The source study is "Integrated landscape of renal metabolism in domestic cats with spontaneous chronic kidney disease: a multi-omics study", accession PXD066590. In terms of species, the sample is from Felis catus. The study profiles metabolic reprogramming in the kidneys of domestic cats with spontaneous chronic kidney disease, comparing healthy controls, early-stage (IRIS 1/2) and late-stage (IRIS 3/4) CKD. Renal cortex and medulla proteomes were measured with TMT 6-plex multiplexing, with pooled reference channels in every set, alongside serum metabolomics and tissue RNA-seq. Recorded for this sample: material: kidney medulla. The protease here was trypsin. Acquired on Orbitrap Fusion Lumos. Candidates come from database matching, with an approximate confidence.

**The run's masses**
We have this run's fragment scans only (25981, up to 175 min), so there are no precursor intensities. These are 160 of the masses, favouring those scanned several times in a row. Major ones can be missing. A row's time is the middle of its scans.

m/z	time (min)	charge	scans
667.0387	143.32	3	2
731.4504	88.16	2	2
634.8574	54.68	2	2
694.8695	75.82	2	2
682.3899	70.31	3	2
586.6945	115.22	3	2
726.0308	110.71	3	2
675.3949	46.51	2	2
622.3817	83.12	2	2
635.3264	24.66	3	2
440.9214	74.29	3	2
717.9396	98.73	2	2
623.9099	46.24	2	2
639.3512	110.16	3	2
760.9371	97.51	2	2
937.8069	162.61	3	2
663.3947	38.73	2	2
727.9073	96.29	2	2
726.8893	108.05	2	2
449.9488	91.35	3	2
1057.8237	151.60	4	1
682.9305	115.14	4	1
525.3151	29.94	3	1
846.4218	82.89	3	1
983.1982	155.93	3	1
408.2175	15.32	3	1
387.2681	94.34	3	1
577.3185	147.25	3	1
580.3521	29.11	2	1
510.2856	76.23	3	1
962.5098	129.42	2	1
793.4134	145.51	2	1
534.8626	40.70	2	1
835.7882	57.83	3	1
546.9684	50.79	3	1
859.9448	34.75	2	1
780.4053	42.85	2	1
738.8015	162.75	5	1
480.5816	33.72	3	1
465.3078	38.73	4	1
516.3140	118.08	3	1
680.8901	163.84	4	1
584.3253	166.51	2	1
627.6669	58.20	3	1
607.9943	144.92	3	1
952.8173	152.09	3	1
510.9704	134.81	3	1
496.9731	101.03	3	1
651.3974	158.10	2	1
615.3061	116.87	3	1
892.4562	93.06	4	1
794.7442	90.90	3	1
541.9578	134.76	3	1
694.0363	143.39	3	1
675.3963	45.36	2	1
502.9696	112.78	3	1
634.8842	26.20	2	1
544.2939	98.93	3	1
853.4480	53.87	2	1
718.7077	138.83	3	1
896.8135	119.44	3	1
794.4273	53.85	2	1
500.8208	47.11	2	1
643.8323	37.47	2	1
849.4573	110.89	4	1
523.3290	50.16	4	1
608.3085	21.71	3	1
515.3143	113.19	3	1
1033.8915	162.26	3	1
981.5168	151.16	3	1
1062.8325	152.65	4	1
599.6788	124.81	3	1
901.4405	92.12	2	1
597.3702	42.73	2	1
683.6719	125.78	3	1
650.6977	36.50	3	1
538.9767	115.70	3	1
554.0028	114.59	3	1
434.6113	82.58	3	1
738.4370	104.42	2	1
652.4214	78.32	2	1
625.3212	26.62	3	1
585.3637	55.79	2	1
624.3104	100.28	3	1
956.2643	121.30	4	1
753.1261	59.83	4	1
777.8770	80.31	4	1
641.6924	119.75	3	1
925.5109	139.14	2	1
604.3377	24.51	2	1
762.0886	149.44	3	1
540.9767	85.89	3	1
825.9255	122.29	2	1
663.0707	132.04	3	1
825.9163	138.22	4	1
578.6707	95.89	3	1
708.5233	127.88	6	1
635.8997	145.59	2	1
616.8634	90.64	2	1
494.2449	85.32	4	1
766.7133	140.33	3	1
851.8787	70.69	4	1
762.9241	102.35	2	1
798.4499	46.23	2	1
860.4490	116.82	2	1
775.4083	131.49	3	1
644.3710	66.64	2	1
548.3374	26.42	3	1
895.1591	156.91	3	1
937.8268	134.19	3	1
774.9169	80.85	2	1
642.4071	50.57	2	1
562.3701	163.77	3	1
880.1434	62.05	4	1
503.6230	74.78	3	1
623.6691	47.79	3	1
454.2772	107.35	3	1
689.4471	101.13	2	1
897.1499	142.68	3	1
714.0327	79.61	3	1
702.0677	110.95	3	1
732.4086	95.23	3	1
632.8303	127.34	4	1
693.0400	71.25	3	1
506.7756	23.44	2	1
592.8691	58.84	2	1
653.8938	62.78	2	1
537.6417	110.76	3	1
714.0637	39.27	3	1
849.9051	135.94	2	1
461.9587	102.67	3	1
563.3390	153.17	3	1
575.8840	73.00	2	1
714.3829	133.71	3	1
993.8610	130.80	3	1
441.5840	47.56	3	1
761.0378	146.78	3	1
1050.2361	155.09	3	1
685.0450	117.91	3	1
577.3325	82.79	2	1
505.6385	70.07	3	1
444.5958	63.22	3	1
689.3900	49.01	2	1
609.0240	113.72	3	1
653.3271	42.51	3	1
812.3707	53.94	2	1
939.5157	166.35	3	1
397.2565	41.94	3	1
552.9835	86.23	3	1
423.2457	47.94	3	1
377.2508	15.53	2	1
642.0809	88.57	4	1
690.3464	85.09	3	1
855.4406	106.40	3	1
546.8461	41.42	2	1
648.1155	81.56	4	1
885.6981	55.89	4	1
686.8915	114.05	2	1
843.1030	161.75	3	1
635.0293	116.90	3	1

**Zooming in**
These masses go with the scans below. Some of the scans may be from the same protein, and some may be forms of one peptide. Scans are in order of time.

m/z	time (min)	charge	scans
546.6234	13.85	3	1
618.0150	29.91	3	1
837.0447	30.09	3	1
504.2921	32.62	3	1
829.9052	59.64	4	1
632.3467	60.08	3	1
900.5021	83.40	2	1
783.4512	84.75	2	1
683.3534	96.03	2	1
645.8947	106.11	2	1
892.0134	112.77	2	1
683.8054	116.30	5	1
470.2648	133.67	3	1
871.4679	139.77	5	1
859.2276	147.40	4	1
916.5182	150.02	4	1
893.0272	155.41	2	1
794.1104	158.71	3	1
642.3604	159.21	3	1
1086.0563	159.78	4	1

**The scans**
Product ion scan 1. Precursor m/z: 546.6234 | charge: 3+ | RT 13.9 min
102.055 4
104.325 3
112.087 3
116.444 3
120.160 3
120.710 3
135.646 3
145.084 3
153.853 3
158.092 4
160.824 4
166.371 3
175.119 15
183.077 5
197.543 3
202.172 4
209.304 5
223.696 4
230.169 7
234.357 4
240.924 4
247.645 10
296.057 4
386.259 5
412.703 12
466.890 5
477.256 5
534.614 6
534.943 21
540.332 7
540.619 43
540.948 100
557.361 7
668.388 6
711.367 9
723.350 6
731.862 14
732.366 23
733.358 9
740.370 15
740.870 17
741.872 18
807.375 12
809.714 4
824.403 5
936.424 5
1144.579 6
Annotation: parent-NH3³⁺ = 540.95, parent-H2O³⁺ = 540.62, y1 = 175.12, y6-NH3 = 807.38, y6²⁺ = 412.70, y3²⁺ = 247.65, y9-NH3²⁺ = 711.37, b3 = 557.36, b3-NH3 = 540.33, cleaved tag = 230.17, b8 = 1144.58, b4-NH3 = 668.39, b2-NH3 = 183.08, y3-NH3 = 477.26, y6 = 824.40, y7-NH3 = 936.42, y1-NH3 = 158.09, imm. E = 102.06, imm. R-NH3 = 112.09
Candidates:
  QAK[+229.1629]QESNEYRR: possible, 60%
Protein: Vimentin (VIM, A0ABI7YXG4), if the peptide is right

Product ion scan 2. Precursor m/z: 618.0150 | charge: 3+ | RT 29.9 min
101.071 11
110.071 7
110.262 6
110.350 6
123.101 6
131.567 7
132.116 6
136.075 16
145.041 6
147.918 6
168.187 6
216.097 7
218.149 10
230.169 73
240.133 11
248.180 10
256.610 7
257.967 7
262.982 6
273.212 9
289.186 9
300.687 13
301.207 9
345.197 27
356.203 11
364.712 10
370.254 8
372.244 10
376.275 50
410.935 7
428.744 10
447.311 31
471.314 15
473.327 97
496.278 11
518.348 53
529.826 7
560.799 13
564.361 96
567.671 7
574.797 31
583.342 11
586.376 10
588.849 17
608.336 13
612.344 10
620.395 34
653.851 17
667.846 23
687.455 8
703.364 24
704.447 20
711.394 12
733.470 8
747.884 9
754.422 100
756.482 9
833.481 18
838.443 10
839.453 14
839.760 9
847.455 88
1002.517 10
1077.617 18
Annotation: y11²⁺ = 754.42, cleaved tag = 230.17, y3 = 518.35, y1 = 376.28, b7²⁺ = 574.80, y2 = 447.31, b1 = 345.20, b10²⁺ = 703.36, b9²⁺ = 667.85, y5 = 704.45, imm. Y = 136.08, b5-NH3 = 839.45, b3²⁺ = 300.69, b4-NH3 = 711.39, imm. Q = 101.07, b4-NH3²⁺ = 356.20, b3-NH3 = 583.34, b6-NH3 = 1002.52, b5²⁺ = 428.74, parent-NH3³⁺ = 612.34, b4²⁺ = 364.71
Candidates:
  [+229.1629]-DVRQQYESVAAK[+229.1629]: confident, 99%
Protein: Vimentin (VIM, A0ABI7YXG4)

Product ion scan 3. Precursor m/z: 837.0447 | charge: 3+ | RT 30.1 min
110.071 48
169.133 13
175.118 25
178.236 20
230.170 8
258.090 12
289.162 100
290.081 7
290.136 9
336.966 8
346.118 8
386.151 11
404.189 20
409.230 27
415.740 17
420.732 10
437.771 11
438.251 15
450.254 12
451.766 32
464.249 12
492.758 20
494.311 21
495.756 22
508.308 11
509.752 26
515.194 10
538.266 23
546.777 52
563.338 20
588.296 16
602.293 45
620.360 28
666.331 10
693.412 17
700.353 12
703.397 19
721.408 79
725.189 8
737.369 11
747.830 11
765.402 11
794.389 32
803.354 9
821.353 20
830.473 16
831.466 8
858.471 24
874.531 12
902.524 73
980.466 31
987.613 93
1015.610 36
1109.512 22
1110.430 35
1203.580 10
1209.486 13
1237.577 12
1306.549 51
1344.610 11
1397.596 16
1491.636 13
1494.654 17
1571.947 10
Annotation: y3 = 289.16, b5 = 721.41, y12 = 1306.55, imm. H = 110.07, b9²⁺ = 602.29, y10 = 1110.43, b4 = 620.36, b7²⁺ = 509.75, y1 = 175.12, b6 = 858.47, b8²⁺ = 538.27, y8 = 821.35, b3 = 563.34, y4 = 404.19, b5-H2O = 703.40, a5 = 693.41, a6 = 830.47, y14 = 1491.64, b2 = 450.25, b11²⁺ = 700.35, b6-H2O²⁺ = 420.73, b9 = 1203.58, y8-H2O = 803.35, cleaved tag = 230.17, internal C[+57.0215]GQ = 346.12, internal C[+57.0215]E = 290.08
Candidates:
  [+229.1629]-GYIGTHC[+57.0215]GQPVC[+57.0215]ESGC[+57.0215]LN[+0.9840]GGR: confident, 99%
Protein: Fibrillin 1 (FBN1, A0ABI7XLN5)

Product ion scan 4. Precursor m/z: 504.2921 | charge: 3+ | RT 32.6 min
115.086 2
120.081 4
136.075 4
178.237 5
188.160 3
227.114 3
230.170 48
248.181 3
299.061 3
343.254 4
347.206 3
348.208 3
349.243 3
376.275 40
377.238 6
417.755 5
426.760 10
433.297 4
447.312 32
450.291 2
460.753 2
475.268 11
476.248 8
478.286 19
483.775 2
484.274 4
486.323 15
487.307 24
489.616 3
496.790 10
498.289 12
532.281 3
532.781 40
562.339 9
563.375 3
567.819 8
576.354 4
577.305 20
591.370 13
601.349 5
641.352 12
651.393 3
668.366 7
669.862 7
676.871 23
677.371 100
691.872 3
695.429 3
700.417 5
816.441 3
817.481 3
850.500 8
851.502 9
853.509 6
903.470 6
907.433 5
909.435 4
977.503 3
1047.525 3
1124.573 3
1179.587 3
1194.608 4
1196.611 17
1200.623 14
Annotation: y4 = 677.37, cleaved tag = 230.17, b7²⁺ = 532.78, y1 = 376.28, y2 = 447.31, b2 = 478.29, b3 = 591.37, parent-H2O³⁺ = 498.29, b6²⁺ = 475.27, y3 = 562.34, y8²⁺ = 567.82, y6-NH3 = 903.47, b1 = 377.24, b5²⁺ = 417.76, imm. F = 120.08, y5-NH3 = 816.44, b7-NH3 = 1047.53, a1 = 349.24, b5-NH3 = 817.48, a3 = 563.38, y6²⁺ = 460.75, a2 = 450.29
Candidates:
  [+229.1629]-FTISRDDAK[+229.1629]: confident, 99%
Protein: Ig-like domain-containing protein (A0ABI7Y1J8) (or a close relative)

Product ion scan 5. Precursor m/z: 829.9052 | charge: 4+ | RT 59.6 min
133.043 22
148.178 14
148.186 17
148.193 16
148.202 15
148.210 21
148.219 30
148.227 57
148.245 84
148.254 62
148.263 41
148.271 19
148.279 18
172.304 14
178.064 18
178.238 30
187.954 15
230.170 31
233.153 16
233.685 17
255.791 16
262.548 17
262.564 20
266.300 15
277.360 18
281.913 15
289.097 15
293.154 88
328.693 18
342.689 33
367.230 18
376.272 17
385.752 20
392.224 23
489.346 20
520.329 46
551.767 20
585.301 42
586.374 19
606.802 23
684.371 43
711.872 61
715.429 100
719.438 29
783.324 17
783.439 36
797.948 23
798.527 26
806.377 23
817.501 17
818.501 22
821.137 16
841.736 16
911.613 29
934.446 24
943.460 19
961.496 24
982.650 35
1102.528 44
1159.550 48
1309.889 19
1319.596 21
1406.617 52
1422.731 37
Annotation: y4 = 715.43, b3²⁺ = 293.15, y10²⁺ = 711.87, b4 = 684.37, b3 = 585.30, y10 = 1422.73, b5 = 783.44, b4²⁺ = 342.69, cleaved tag = 230.17, b5-CH4SO = 719.44, y6 = 961.50, y8²⁺ = 606.80, b5²⁺ = 392.22, imm. C(cam) = 133.04, b6 = 943.46, b1 = 367.23, y1 = 376.27
Candidates:
  [+229.1629]-HAM[+15.9949]VVC[+57.0215]QNTDDTYIPLNHMDPNQK[+229.1629] at M+1: probable, 90%
Protein: 2-oxoadipate dehydrogenase complex component E1 (DHTKD1, A0ABI7Y358)

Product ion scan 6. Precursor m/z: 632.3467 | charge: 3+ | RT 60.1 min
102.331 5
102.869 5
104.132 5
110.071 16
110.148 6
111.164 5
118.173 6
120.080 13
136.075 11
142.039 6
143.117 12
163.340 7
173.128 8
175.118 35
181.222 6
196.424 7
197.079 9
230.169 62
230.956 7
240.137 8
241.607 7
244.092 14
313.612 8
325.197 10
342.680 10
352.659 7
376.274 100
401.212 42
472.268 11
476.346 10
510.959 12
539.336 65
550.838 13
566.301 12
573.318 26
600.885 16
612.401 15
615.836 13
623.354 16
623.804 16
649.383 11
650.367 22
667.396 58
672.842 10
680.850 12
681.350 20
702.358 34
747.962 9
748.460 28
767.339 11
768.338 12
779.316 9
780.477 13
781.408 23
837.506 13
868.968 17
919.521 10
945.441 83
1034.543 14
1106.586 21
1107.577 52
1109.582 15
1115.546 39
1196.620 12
Annotation: y1 = 376.27, b7 = 945.44, y2 = 539.34, cleaved tag = 230.17, y3 = 667.40, b9 = 1115.55, b5 = 702.36, b4 = 573.32, y3-NH3 = 650.37, y5 = 837.51, y4 = 780.48, y3-H2O = 649.38, b3 = 472.27, imm. Y = 136.08
Candidates:
  [+229.1629]-NAGTEQDLGIQYK[+229.1629]: confident, 99%
Protein: Catenin alpha 1 (CTNNA1, A0ABI7ZCV9)

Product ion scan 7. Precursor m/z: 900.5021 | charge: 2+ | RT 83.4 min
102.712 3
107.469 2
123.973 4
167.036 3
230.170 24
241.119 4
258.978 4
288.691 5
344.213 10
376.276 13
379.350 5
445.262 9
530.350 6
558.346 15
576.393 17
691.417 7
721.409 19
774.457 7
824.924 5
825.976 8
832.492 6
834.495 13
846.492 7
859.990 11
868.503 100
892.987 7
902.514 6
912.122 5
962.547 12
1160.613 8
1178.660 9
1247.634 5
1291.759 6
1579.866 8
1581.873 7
Annotation: parent-CH4SO²⁺ = 868.50, cleaved tag = 230.17, b4 = 721.41, y3 = 576.39, b3 = 558.35, b5 = 834.50, y1 = 376.28, b6 = 962.55, b1 = 344.21, b2 = 445.26, y8-CH4SO = 1178.66, b8-CH4SO = 1160.61, y4 = 691.42, y5-CH4SO = 774.46, y6-CH4SO = 902.51, a3 = 530.35
Candidates:
  [+229.1629]-NTLYLQM[+15.9949]DSLK[+229.1629]: confident, 99%
Protein: Ig-like domain-containing protein (A0ABI7Y1J8) (or a close relative)

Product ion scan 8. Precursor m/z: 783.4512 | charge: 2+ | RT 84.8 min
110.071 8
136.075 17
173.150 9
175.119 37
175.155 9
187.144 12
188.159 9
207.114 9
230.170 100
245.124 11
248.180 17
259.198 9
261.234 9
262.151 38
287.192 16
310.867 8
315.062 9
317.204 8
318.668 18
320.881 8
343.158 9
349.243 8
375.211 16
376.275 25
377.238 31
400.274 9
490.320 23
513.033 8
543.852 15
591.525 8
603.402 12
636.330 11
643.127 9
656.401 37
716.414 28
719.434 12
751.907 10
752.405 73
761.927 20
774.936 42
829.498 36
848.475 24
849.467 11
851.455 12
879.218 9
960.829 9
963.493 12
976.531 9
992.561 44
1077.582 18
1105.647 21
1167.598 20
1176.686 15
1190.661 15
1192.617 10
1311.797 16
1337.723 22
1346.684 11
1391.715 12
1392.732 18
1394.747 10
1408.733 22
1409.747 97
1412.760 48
Annotation: cleaved tag = 230.17, parent-NH3²⁺ = 774.94, b1 = 377.24, y1 = 376.28, b5 = 848.48, b2 = 490.32, y3 = 603.40, b4 = 719.43, b6 = 963.49, a1 = 349.24
Candidates:
  [+229.1629]-FITQEDLNK[+229.1629]: probable, 90%
Protein: Heat shock protein family A (Hsp70) member 4 like (HSPA4L, A0ABI7XGG8)

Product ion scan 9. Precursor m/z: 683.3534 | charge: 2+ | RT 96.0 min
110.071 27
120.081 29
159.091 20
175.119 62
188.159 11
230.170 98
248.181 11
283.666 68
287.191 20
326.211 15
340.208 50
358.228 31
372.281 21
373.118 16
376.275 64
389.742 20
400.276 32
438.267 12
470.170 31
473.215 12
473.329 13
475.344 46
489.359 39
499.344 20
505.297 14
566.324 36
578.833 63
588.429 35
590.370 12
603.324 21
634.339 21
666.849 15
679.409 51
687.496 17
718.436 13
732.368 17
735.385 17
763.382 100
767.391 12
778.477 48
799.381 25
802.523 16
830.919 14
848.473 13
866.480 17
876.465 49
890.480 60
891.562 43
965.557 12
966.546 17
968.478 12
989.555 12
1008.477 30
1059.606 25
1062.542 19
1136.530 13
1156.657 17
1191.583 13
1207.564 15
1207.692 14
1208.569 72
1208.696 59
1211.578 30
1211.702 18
Annotation: b4 = 763.38, cleaved tag = 230.17, y1 = 175.12, b5 = 876.47, b1 = 358.23, y7 = 1008.48, imm. F = 120.08, y4 = 603.32, b3 = 634.34, imm. W = 159.09, b6 = 1062.54, y5 = 732.37, a4 = 735.39, b2 = 505.30, b7 = 1191.58, a5 = 848.47, y3-NH3 = 473.22
Candidates:
  [+229.1629]-QFEEIWER: confident, 99%
Protein: Unconventional myosin-VI (MYO6, A0ABI7XDY8)

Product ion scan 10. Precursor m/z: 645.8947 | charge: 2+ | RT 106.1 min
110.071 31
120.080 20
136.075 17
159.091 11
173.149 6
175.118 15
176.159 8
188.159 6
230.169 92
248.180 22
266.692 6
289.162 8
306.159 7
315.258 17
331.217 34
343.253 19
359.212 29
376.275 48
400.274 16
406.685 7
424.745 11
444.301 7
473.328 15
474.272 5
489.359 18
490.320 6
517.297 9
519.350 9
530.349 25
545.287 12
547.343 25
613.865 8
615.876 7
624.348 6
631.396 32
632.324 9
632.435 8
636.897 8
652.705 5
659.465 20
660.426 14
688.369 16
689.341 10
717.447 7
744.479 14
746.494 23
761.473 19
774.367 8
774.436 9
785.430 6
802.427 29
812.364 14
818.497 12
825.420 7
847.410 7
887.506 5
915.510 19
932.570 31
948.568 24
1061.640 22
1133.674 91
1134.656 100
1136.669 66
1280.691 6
Annotation: cleaved tag = 230.17, y1 = 376.28, a1 = 331.22, y6 = 932.57, b1 = 359.21, b5 = 802.43, y5 = 746.49, y4 = 659.47, b6 = 915.51, y2 = 489.36, b2 = 545.29, imm. W = 159.09, b4 = 689.34, a2 = 517.30, b3 = 632.32, a5 = 774.44
Candidates:
  [+229.1629]-EWSGLLK[+229.1629]: confident, 99%
Protein: ATP-dependent 6-phosphofructokinase (PFKP, A0ABI7YTJ9)

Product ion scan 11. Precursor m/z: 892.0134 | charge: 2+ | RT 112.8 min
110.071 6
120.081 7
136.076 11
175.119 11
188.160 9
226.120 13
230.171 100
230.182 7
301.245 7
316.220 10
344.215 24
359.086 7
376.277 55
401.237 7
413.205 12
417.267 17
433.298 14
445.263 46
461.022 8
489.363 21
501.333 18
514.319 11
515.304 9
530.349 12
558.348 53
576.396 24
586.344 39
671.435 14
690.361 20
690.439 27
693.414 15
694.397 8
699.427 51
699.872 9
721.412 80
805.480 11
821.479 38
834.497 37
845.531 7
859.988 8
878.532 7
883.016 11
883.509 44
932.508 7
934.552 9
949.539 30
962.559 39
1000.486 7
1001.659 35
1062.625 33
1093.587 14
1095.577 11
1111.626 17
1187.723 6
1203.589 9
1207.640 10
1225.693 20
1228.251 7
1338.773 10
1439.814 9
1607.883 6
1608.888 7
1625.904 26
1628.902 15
Annotation: cleaved tag = 230.17, b4 = 721.41, y1 = 376.28, b3 = 558.35, b2 = 445.26, parent-NH3²⁺ = 883.51, b6 = 962.56, y5 = 821.48, b5 = 834.50, y7 = 1062.63, y6 = 949.54, y4 = 690.44, y3 = 576.40, b1 = 344.22, y2 = 489.36, y8 = 1225.69, a2 = 417.27, a4 = 693.41, a3 = 530.35, imm. Y = 136.08, parent-H2O²⁺ = 883.02, b8 = 1207.64, y9 = 1338.77, a1 = 316.22, y10 = 1439.81, y6-NH3 = 932.51
Candidates:
  [+229.1629]-NTLYLQMNSLK[+229.1629]: confident, 98%
Protein: Ig-like domain-containing protein (A0ABI7Y1J8)

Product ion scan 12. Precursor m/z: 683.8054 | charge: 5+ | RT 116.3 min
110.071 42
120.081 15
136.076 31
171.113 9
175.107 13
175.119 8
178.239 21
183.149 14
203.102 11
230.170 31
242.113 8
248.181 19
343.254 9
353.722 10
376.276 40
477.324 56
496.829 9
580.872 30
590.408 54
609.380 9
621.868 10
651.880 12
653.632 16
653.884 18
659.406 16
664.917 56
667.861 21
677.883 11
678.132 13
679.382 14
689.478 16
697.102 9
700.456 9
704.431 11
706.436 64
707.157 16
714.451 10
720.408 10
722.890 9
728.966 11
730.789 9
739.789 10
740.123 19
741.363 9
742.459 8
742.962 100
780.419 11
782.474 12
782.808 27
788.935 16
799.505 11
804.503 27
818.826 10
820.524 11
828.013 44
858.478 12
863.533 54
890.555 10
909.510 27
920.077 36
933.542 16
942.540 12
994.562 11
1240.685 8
Annotation: b13²⁺ = 742.96, y2 = 477.32, b11²⁺ = 664.92, y3 = 590.41, b16²⁺ = 863.53, b15²⁺ = 828.01, imm. H = 110.07, y1 = 376.28, b17²⁺ = 920.08, cleaved tag = 230.17, b9²⁺ = 580.87, y5 = 804.50, b21³⁺ iso1 = 782.81, y14²⁺ = 909.51, b20³⁺ iso1 = 740.12, b18³⁺ = 659.41, y4 = 689.48, y6 = 933.54, y11²⁺ = 788.94, b21³⁺ = 782.47, b25³⁺ = 942.54, y16²⁺ = 994.56, y11-NH3²⁺ = 780.42, b14²⁺ = 799.51, y10²⁺ = 720.41, b20³⁺ = 739.79, b12²⁺ = 714.45, b1 = 343.25, internal AV = 171.11, b19³⁺ = 697.10, b7²⁺ = 496.83
Candidates:
  [+229.1629]-LVSRPPLPAPAVGIGALHLQQHEDVLTK[+229.1629]: confident, 99%
Protein: 2-oxoadipate dehydrogenase complex component E1 (DHTKD1, A0ABI7Y358)

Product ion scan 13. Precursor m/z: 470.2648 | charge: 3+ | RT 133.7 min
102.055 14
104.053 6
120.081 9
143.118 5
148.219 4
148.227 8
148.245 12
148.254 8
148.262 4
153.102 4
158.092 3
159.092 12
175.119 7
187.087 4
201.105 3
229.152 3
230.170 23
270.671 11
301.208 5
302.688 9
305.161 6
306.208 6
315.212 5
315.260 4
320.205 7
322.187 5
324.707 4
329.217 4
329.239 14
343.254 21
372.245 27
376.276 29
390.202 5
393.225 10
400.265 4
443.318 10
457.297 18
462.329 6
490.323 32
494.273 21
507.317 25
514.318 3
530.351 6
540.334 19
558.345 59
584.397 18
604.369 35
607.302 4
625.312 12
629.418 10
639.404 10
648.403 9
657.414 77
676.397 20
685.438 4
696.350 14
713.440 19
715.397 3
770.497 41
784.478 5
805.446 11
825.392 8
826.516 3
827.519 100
Annotation: b2 = 372.25, cleaved tag = 230.17, y4 = 494.27, b5 = 713.44, b4 = 584.40, y6 = 696.35, imm. E = 102.06, y5 = 625.31, a3 = 443.32, y3 = 393.23, imm. F = 120.08, y7 = 825.39, y1 = 175.12, imm. M = 104.05, y2-NH3 = 305.16, b6 = 784.48, y2 = 322.19, b1 = 301.21, y5-H2O = 607.30, y1-NH3 = 158.09
Candidates:
  [+229.1629]-AAVLEAMTAFR: confident, 99%
Protein: Delta-aminolevulinic acid dehydratase (ALAD, A0ABI7XYL0)

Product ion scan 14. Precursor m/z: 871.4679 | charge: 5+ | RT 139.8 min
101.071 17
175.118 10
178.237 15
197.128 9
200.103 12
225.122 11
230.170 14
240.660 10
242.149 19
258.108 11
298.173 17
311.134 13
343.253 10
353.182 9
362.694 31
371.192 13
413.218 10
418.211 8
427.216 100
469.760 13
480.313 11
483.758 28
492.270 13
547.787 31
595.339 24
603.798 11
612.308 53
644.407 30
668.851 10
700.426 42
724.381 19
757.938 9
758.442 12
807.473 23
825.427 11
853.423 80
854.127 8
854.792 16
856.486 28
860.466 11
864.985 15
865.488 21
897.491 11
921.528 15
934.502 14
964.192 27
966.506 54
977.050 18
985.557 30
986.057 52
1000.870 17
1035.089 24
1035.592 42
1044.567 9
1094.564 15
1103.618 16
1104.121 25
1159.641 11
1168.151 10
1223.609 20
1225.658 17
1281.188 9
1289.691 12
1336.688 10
Annotation: b5²⁺ = 427.22, b5 = 853.42, b6 = 966.51, b8²⁺ = 612.31, y16²⁺ iso1 = 986.06, y17²⁺ iso1 = 1035.59, y11²⁺ = 700.43, b7²⁺ = 547.79, b4²⁺ = 362.69, y6 = 644.41, y16²⁺ = 985.56, b6²⁺ = 483.76, y8 = 856.49, y18²⁺ iso1 = 1104.12, y17²⁺ = 1035.09, b3 = 595.34, y13²⁺ = 807.47, y14²⁺ iso1 = 865.49, b8 = 1223.61, b4 = 724.38, internal IQ = 242.15, y16-NH3²⁺ = 977.05, b3²⁺ = 298.17, imm. Q = 101.07, y18²⁺ = 1103.62, y15²⁺ = 921.53, b7 = 1094.56, y14²⁺ = 864.99, cleaved tag = 230.17, internal EIQ = 371.19, y12²⁺ iso1 = 758.44, internal QA = 200.10, b2 = 480.31, b8-NH3²⁺ = 603.80, internal QE = 258.11, a5 = 825.43, y22³⁺ = 897.49, b2²⁺ = 240.66, b9²⁺ = 668.85, y1 = 175.12, b1 = 343.25, b9 = 1336.69, internal EIQ-H2O = 353.18, y12²⁺ = 757.94, b5-H2O²⁺ = 418.21
Candidates:
  [+229.1629]-LHDEEIQELQAQIQDQHVQIDVDVSK[+229.1629]PDLTAALR: confident, 99%
Protein: Vimentin (VIM, A0ABI7YXG4)

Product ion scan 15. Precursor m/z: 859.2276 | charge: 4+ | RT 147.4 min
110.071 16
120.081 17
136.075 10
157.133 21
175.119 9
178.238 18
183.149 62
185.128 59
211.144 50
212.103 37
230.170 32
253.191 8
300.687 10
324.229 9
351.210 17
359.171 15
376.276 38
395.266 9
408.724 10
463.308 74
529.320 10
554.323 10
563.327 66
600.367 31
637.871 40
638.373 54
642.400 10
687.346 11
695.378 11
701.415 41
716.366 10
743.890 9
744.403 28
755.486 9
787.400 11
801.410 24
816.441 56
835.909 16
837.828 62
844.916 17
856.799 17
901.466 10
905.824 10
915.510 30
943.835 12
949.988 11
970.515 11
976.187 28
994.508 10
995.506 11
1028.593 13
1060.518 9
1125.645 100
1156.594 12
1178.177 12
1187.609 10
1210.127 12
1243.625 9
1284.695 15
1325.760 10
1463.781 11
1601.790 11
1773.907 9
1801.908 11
Annotation: y8 = 1125.65, y2 = 463.31, y8²⁺ = 563.33, internal LP-CO = 183.15, b2 = 185.13, y5 = 816.44, internal LP = 211.14, y4 = 701.42, y1 = 376.28, internal PN = 212.10, cleaved tag = 230.17, y3 = 600.37, y6 = 915.51, y24³⁺ = 976.19, a2 = 157.13, y4²⁺ = 351.21, imm. F = 120.08, y21³⁺ = 856.80, imm. H = 110.07, internal PNF = 359.17, y21²⁺ = 1284.70, y7 = 1028.59, y23³⁺ = 943.84, y24²⁺ = 1463.78, y22³⁺ = 905.82, y3²⁺ = 300.69, y8-H2O²⁺ = 554.32, y10 = 1325.76, y5²⁺ = 408.72, b4 = 395.27, internal LPL = 324.23
Candidates:
  IALPLPNFSSLNLRETNLDSLPLVDTHSK[+229.1629]: confident, 99%
Protein: Vimentin (VIM, A0ABI7YXG4)

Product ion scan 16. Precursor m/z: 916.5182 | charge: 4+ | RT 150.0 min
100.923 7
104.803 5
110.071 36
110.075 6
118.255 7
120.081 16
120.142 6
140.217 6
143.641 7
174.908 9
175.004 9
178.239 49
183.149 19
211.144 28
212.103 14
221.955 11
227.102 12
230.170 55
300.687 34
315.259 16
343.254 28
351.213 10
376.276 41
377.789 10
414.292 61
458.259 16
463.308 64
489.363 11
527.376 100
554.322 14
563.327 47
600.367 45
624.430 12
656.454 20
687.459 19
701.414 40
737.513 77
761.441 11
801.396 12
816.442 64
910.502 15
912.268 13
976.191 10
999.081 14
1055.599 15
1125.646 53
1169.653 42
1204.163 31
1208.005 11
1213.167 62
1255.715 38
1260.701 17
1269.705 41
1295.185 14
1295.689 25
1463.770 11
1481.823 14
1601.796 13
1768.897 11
Compared with scan 15, this peptide measures about 229.16 Da heavier. Shared peaks include scan 15's y3²⁺, y4, y4²⁺, y5, y8, y8²⁺, y24²⁺ and y24³⁺. Moved by the same mass: that scan's b2 to 414.29, b4 to 624.43.
Annotation: b3 = 527.38, b5 = 737.51, y5 = 816.44, y2 = 463.31, b20²⁺ = 1213.17, b2 = 414.29, cleaved tag = 230.17, y8 = 1125.65, y8²⁺ = 563.33, y3 = 600.37, b19²⁺ = 1169.65, y1 = 376.28, b21²⁺ = 1269.71, y4 = 701.41, imm. H = 110.07, y3²⁺ = 300.69, b20-H2O²⁺ = 1204.16, internal LP = 211.14, b1 = 343.25, internal LP-CO = 183.15, b21-H2O²⁺ = 1260.70, imm. F = 120.08, a1 = 315.26, y6²⁺ = 458.26, b17²⁺ = 1055.60, y8-H2O²⁺ = 554.32, b25²⁺ = 1481.82, internal PN = 212.10, parent-NH3⁴⁺ = 912.27, b4 = 624.43, y24²⁺ = 1463.77, y24³⁺ = 976.19, y4²⁺ = 351.21
Candidates:
  [+229.1629]-IALPLPNFSSLNLRETNLDSLPLVDTHSK[+229.1629]: confident, 99%
Protein: Vimentin (VIM, A0ABI7YXG4)

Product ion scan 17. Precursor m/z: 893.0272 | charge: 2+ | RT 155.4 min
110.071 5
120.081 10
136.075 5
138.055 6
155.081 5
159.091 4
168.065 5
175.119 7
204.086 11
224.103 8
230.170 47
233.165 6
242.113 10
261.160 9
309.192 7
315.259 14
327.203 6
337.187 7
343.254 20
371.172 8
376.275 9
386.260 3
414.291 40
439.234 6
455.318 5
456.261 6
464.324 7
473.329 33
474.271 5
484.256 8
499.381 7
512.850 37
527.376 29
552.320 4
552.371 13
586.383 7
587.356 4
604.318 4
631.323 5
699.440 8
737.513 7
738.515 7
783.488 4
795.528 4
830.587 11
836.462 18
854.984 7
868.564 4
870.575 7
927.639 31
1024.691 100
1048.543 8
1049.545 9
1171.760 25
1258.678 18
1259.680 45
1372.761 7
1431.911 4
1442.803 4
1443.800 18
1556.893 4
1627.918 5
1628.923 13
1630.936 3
Relative to scan 16, the neutral mass is about 1878.00 Da lighter. Shared peaks include that scan's b1, b2, b3 and b5.
Annotation: cleaved tag = 230.17, b2 = 414.29, b3 = 527.38, b1 = 343.25, y7 = 836.46, y11 = 1258.68, a1 = 315.26, imm. F = 120.08, y9 iso1 = 1049.55, y9 = 1048.54, b5 = 737.51, y1 = 175.12, a3 = 499.38, y13 = 1442.80
Candidates:
  [+229.1629]-IALPLPN[+0.9840]FSSLNLR: likely, 65%
Protein: Vimentin (VIM, A0ABI7YXG4), if the peptide is right

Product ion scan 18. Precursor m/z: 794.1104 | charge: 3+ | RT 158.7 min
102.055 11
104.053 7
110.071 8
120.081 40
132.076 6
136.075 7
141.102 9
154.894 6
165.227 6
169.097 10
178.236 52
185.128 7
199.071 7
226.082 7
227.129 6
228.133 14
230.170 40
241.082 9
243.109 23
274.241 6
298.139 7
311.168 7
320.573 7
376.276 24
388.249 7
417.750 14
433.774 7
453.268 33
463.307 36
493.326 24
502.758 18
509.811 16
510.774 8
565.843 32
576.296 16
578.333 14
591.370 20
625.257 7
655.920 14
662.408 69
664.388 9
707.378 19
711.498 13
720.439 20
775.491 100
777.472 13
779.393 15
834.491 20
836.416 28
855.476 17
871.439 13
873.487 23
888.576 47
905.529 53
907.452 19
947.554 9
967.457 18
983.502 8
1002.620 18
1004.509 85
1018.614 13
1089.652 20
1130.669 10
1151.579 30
Annotation: b5 = 775.49, y7 = 1004.51, b4 = 662.41, b6 = 888.58, cleaved tag = 230.17, imm. F = 120.08, y2 = 463.31, y8 = 1151.58, y5 = 836.42, y1 = 376.28, internal NQ = 243.11, b3 = 591.37, y4 = 707.38, y6 = 907.45, b7 = 1002.62, y7²⁺ = 502.76, y8²⁺ = 576.30, y3 = 578.33, internal IN = 228.13, imm. E = 102.06, internal PA = 169.10, b8 = 1130.67, internal PA-CO = 141.10, internal PAE = 298.14, internal LA = 185.13
Candidates:
  [+229.1629]-TFLALINQVFPAEEDSK[+229.1629]: confident, 99%
Protein: Unconventional myosin-VI (MYO6, A0ABI7XDY8)

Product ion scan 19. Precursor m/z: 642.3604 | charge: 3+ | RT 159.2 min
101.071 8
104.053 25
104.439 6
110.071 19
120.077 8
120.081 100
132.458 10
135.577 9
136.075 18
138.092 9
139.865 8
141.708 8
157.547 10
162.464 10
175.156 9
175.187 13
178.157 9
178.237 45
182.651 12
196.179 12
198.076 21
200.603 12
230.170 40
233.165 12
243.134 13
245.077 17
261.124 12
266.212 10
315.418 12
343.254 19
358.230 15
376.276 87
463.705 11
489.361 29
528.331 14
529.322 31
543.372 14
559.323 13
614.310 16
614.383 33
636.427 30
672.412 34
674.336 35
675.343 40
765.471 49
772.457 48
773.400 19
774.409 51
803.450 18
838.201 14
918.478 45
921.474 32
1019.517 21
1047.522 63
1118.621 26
Annotation: imm. F = 120.08, y1 = 376.28, b7 = 1047.52, y4 = 765.47, b6 = 918.48, cleaved tag = 230.17, b4 = 672.41, y3 = 636.43, y2 = 489.36, imm. M = 104.05, b1 = 343.25, b5 = 803.45, b3 = 559.32
Candidates:
  [+229.1629]-IESLMDEIEFLK[+229.1629]: confident, 99%
Protein: a variant or close relative of Vimentin (VIM, A0ABI7YXG4)

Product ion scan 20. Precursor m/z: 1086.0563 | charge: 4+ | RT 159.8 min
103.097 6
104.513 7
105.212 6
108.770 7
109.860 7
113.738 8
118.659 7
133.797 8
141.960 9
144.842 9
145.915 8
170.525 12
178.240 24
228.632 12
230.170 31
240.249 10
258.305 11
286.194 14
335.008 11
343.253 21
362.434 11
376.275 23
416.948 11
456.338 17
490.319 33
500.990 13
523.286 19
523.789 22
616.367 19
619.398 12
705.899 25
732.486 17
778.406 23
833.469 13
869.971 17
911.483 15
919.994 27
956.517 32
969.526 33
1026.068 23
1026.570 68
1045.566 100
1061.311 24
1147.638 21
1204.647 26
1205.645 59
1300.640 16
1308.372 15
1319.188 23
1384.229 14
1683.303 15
Annotation: y8 = 1045.57, b17²⁺ iso1 = 1026.57, b16²⁺ = 969.53, y3 = 490.32, cleaved tag = 230.17, b15²⁺ = 919.99, b20²⁺ = 1204.65, y5 = 778.41, b17²⁺ = 1026.07, y1 = 376.28, y8²⁺ iso1 = 523.79, b1 = 343.25, y8²⁺ = 523.29, b3 = 616.37, b2 = 456.34, b15-NH3²⁺ = 911.48
Candidates:
  [+229.1629]-ILC[+57.0215]PGGEGFRPNPITVILEDIDEC[+57.0215]QELPGLC[+57.0215]QGGK[+229.1629] at M+1: possible, 60%
  [+229.1629]-ILC[+57.0215]PGGEGFRPNPITVILEDIDEC[+57.0215]Q[+0.9840]ELPGLC[+57.0215]QGGK[+229.1629]: unlikely, 10%
Protein: Fibrillin 1 (FBN1, A0ABI7XLN5), if the peptide is right

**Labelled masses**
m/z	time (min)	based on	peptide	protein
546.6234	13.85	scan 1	QAK[+229.1629]QESNEYRR (uncertain)	VIM, if the peptide is right
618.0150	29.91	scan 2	[+229.1629]-DVRQQYESVAAK[+229.1629]	VIM
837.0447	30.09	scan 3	[+229.1629]-GYIGTHC[+57.0215]GQPVC[+57.0215]ESGC[+57.0215]LN[+0.9840]GGR	FBN1
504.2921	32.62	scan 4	[+229.1629]-FTISRDDAK[+229.1629]	Ig-like domain-containing protein (A0ABI7Y1J8) (or a close relative)
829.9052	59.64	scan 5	[+229.1629]-HAM[+15.9949]VVC[+57.0215]QNTDDTYIPLNHMDPNQK[+229.1629] at M+1	DHTKD1
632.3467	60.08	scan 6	[+229.1629]-NAGTEQDLGIQYK[+229.1629]	CTNNA1
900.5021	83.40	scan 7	[+229.1629]-NTLYLQM[+15.9949]DSLK[+229.1629]	Ig-like domain-containing protein (A0ABI7Y1J8) (or a close relative)
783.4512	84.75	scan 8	[+229.1629]-FITQEDLNK[+229.1629]	HSPA4L
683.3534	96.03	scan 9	[+229.1629]-QFEEIWER	MYO6
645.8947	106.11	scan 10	[+229.1629]-EWSGLLK[+229.1629]	PFKP
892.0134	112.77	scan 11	[+229.1629]-NTLYLQMNSLK[+229.1629]	Ig-like domain-containing protein (A0ABI7Y1J8)
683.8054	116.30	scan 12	[+229.1629]-LVSRPPLPAPAVGIGALHLQQHEDVLTK[+229.1629]	DHTKD1
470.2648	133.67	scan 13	[+229.1629]-AAVLEAMTAFR	ALAD
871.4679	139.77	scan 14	[+229.1629]-LHDEEIQELQAQIQDQHVQIDVDVSK[+229.1629]PDLTAALR	VIM
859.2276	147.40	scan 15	IALPLPNFSSLNLRETNLDSLPLVDTHSK[+229.1629]	VIM
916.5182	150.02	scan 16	[+229.1629]-IALPLPNFSSLNLRETNLDSLPLVDTHSK[+229.1629]	VIM
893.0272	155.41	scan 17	[+229.1629]-IALPLPN[+0.9840]FSSLNLR (uncertain)	VIM, if the peptide is right
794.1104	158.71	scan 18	[+229.1629]-TFLALINQVFPAEEDSK[+229.1629]	MYO6
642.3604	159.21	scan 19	[+229.1629]-IESLMDEIEFLK[+229.1629]	a variant or close relative of VIM
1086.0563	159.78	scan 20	[+229.1629]-ILC[+57.0215]PGGEGFRPNPITVILEDIDEC[+57.0215]QELPGLC[+57.0215]QGGK[+229.1629] at M+1 (uncertain)	FBN1, if the peptide is right

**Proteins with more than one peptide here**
- Scans 2, 14, 15, 16 and 19: 4 peptides of Vimentin (VIM, A0ABI7YXG4) or of its close relatives. Scans 1 and 17 may belong here too.
- Scans 4, 7 and 11: 3 peptides of Ig-like domain-containing protein (A0ABI7Y1J8). These scans cover residues 87-106 of its 471 residues. 2 of the peptides could also come from a close relative.
- Scans 5 and 12: 2 peptides of 2-oxoadipate dehydrogenase complex component E1 (DHTKD1, A0ABI7Y358). These scans cover residues 606-629 and 890-917 of its 920 residues.
- Scans 9 and 18: 2 peptides of Unconventional myosin-VI (MYO6, A0ABI7XDY8). These scans cover residues 40-56 and 1257-1264 of its 1294 residues.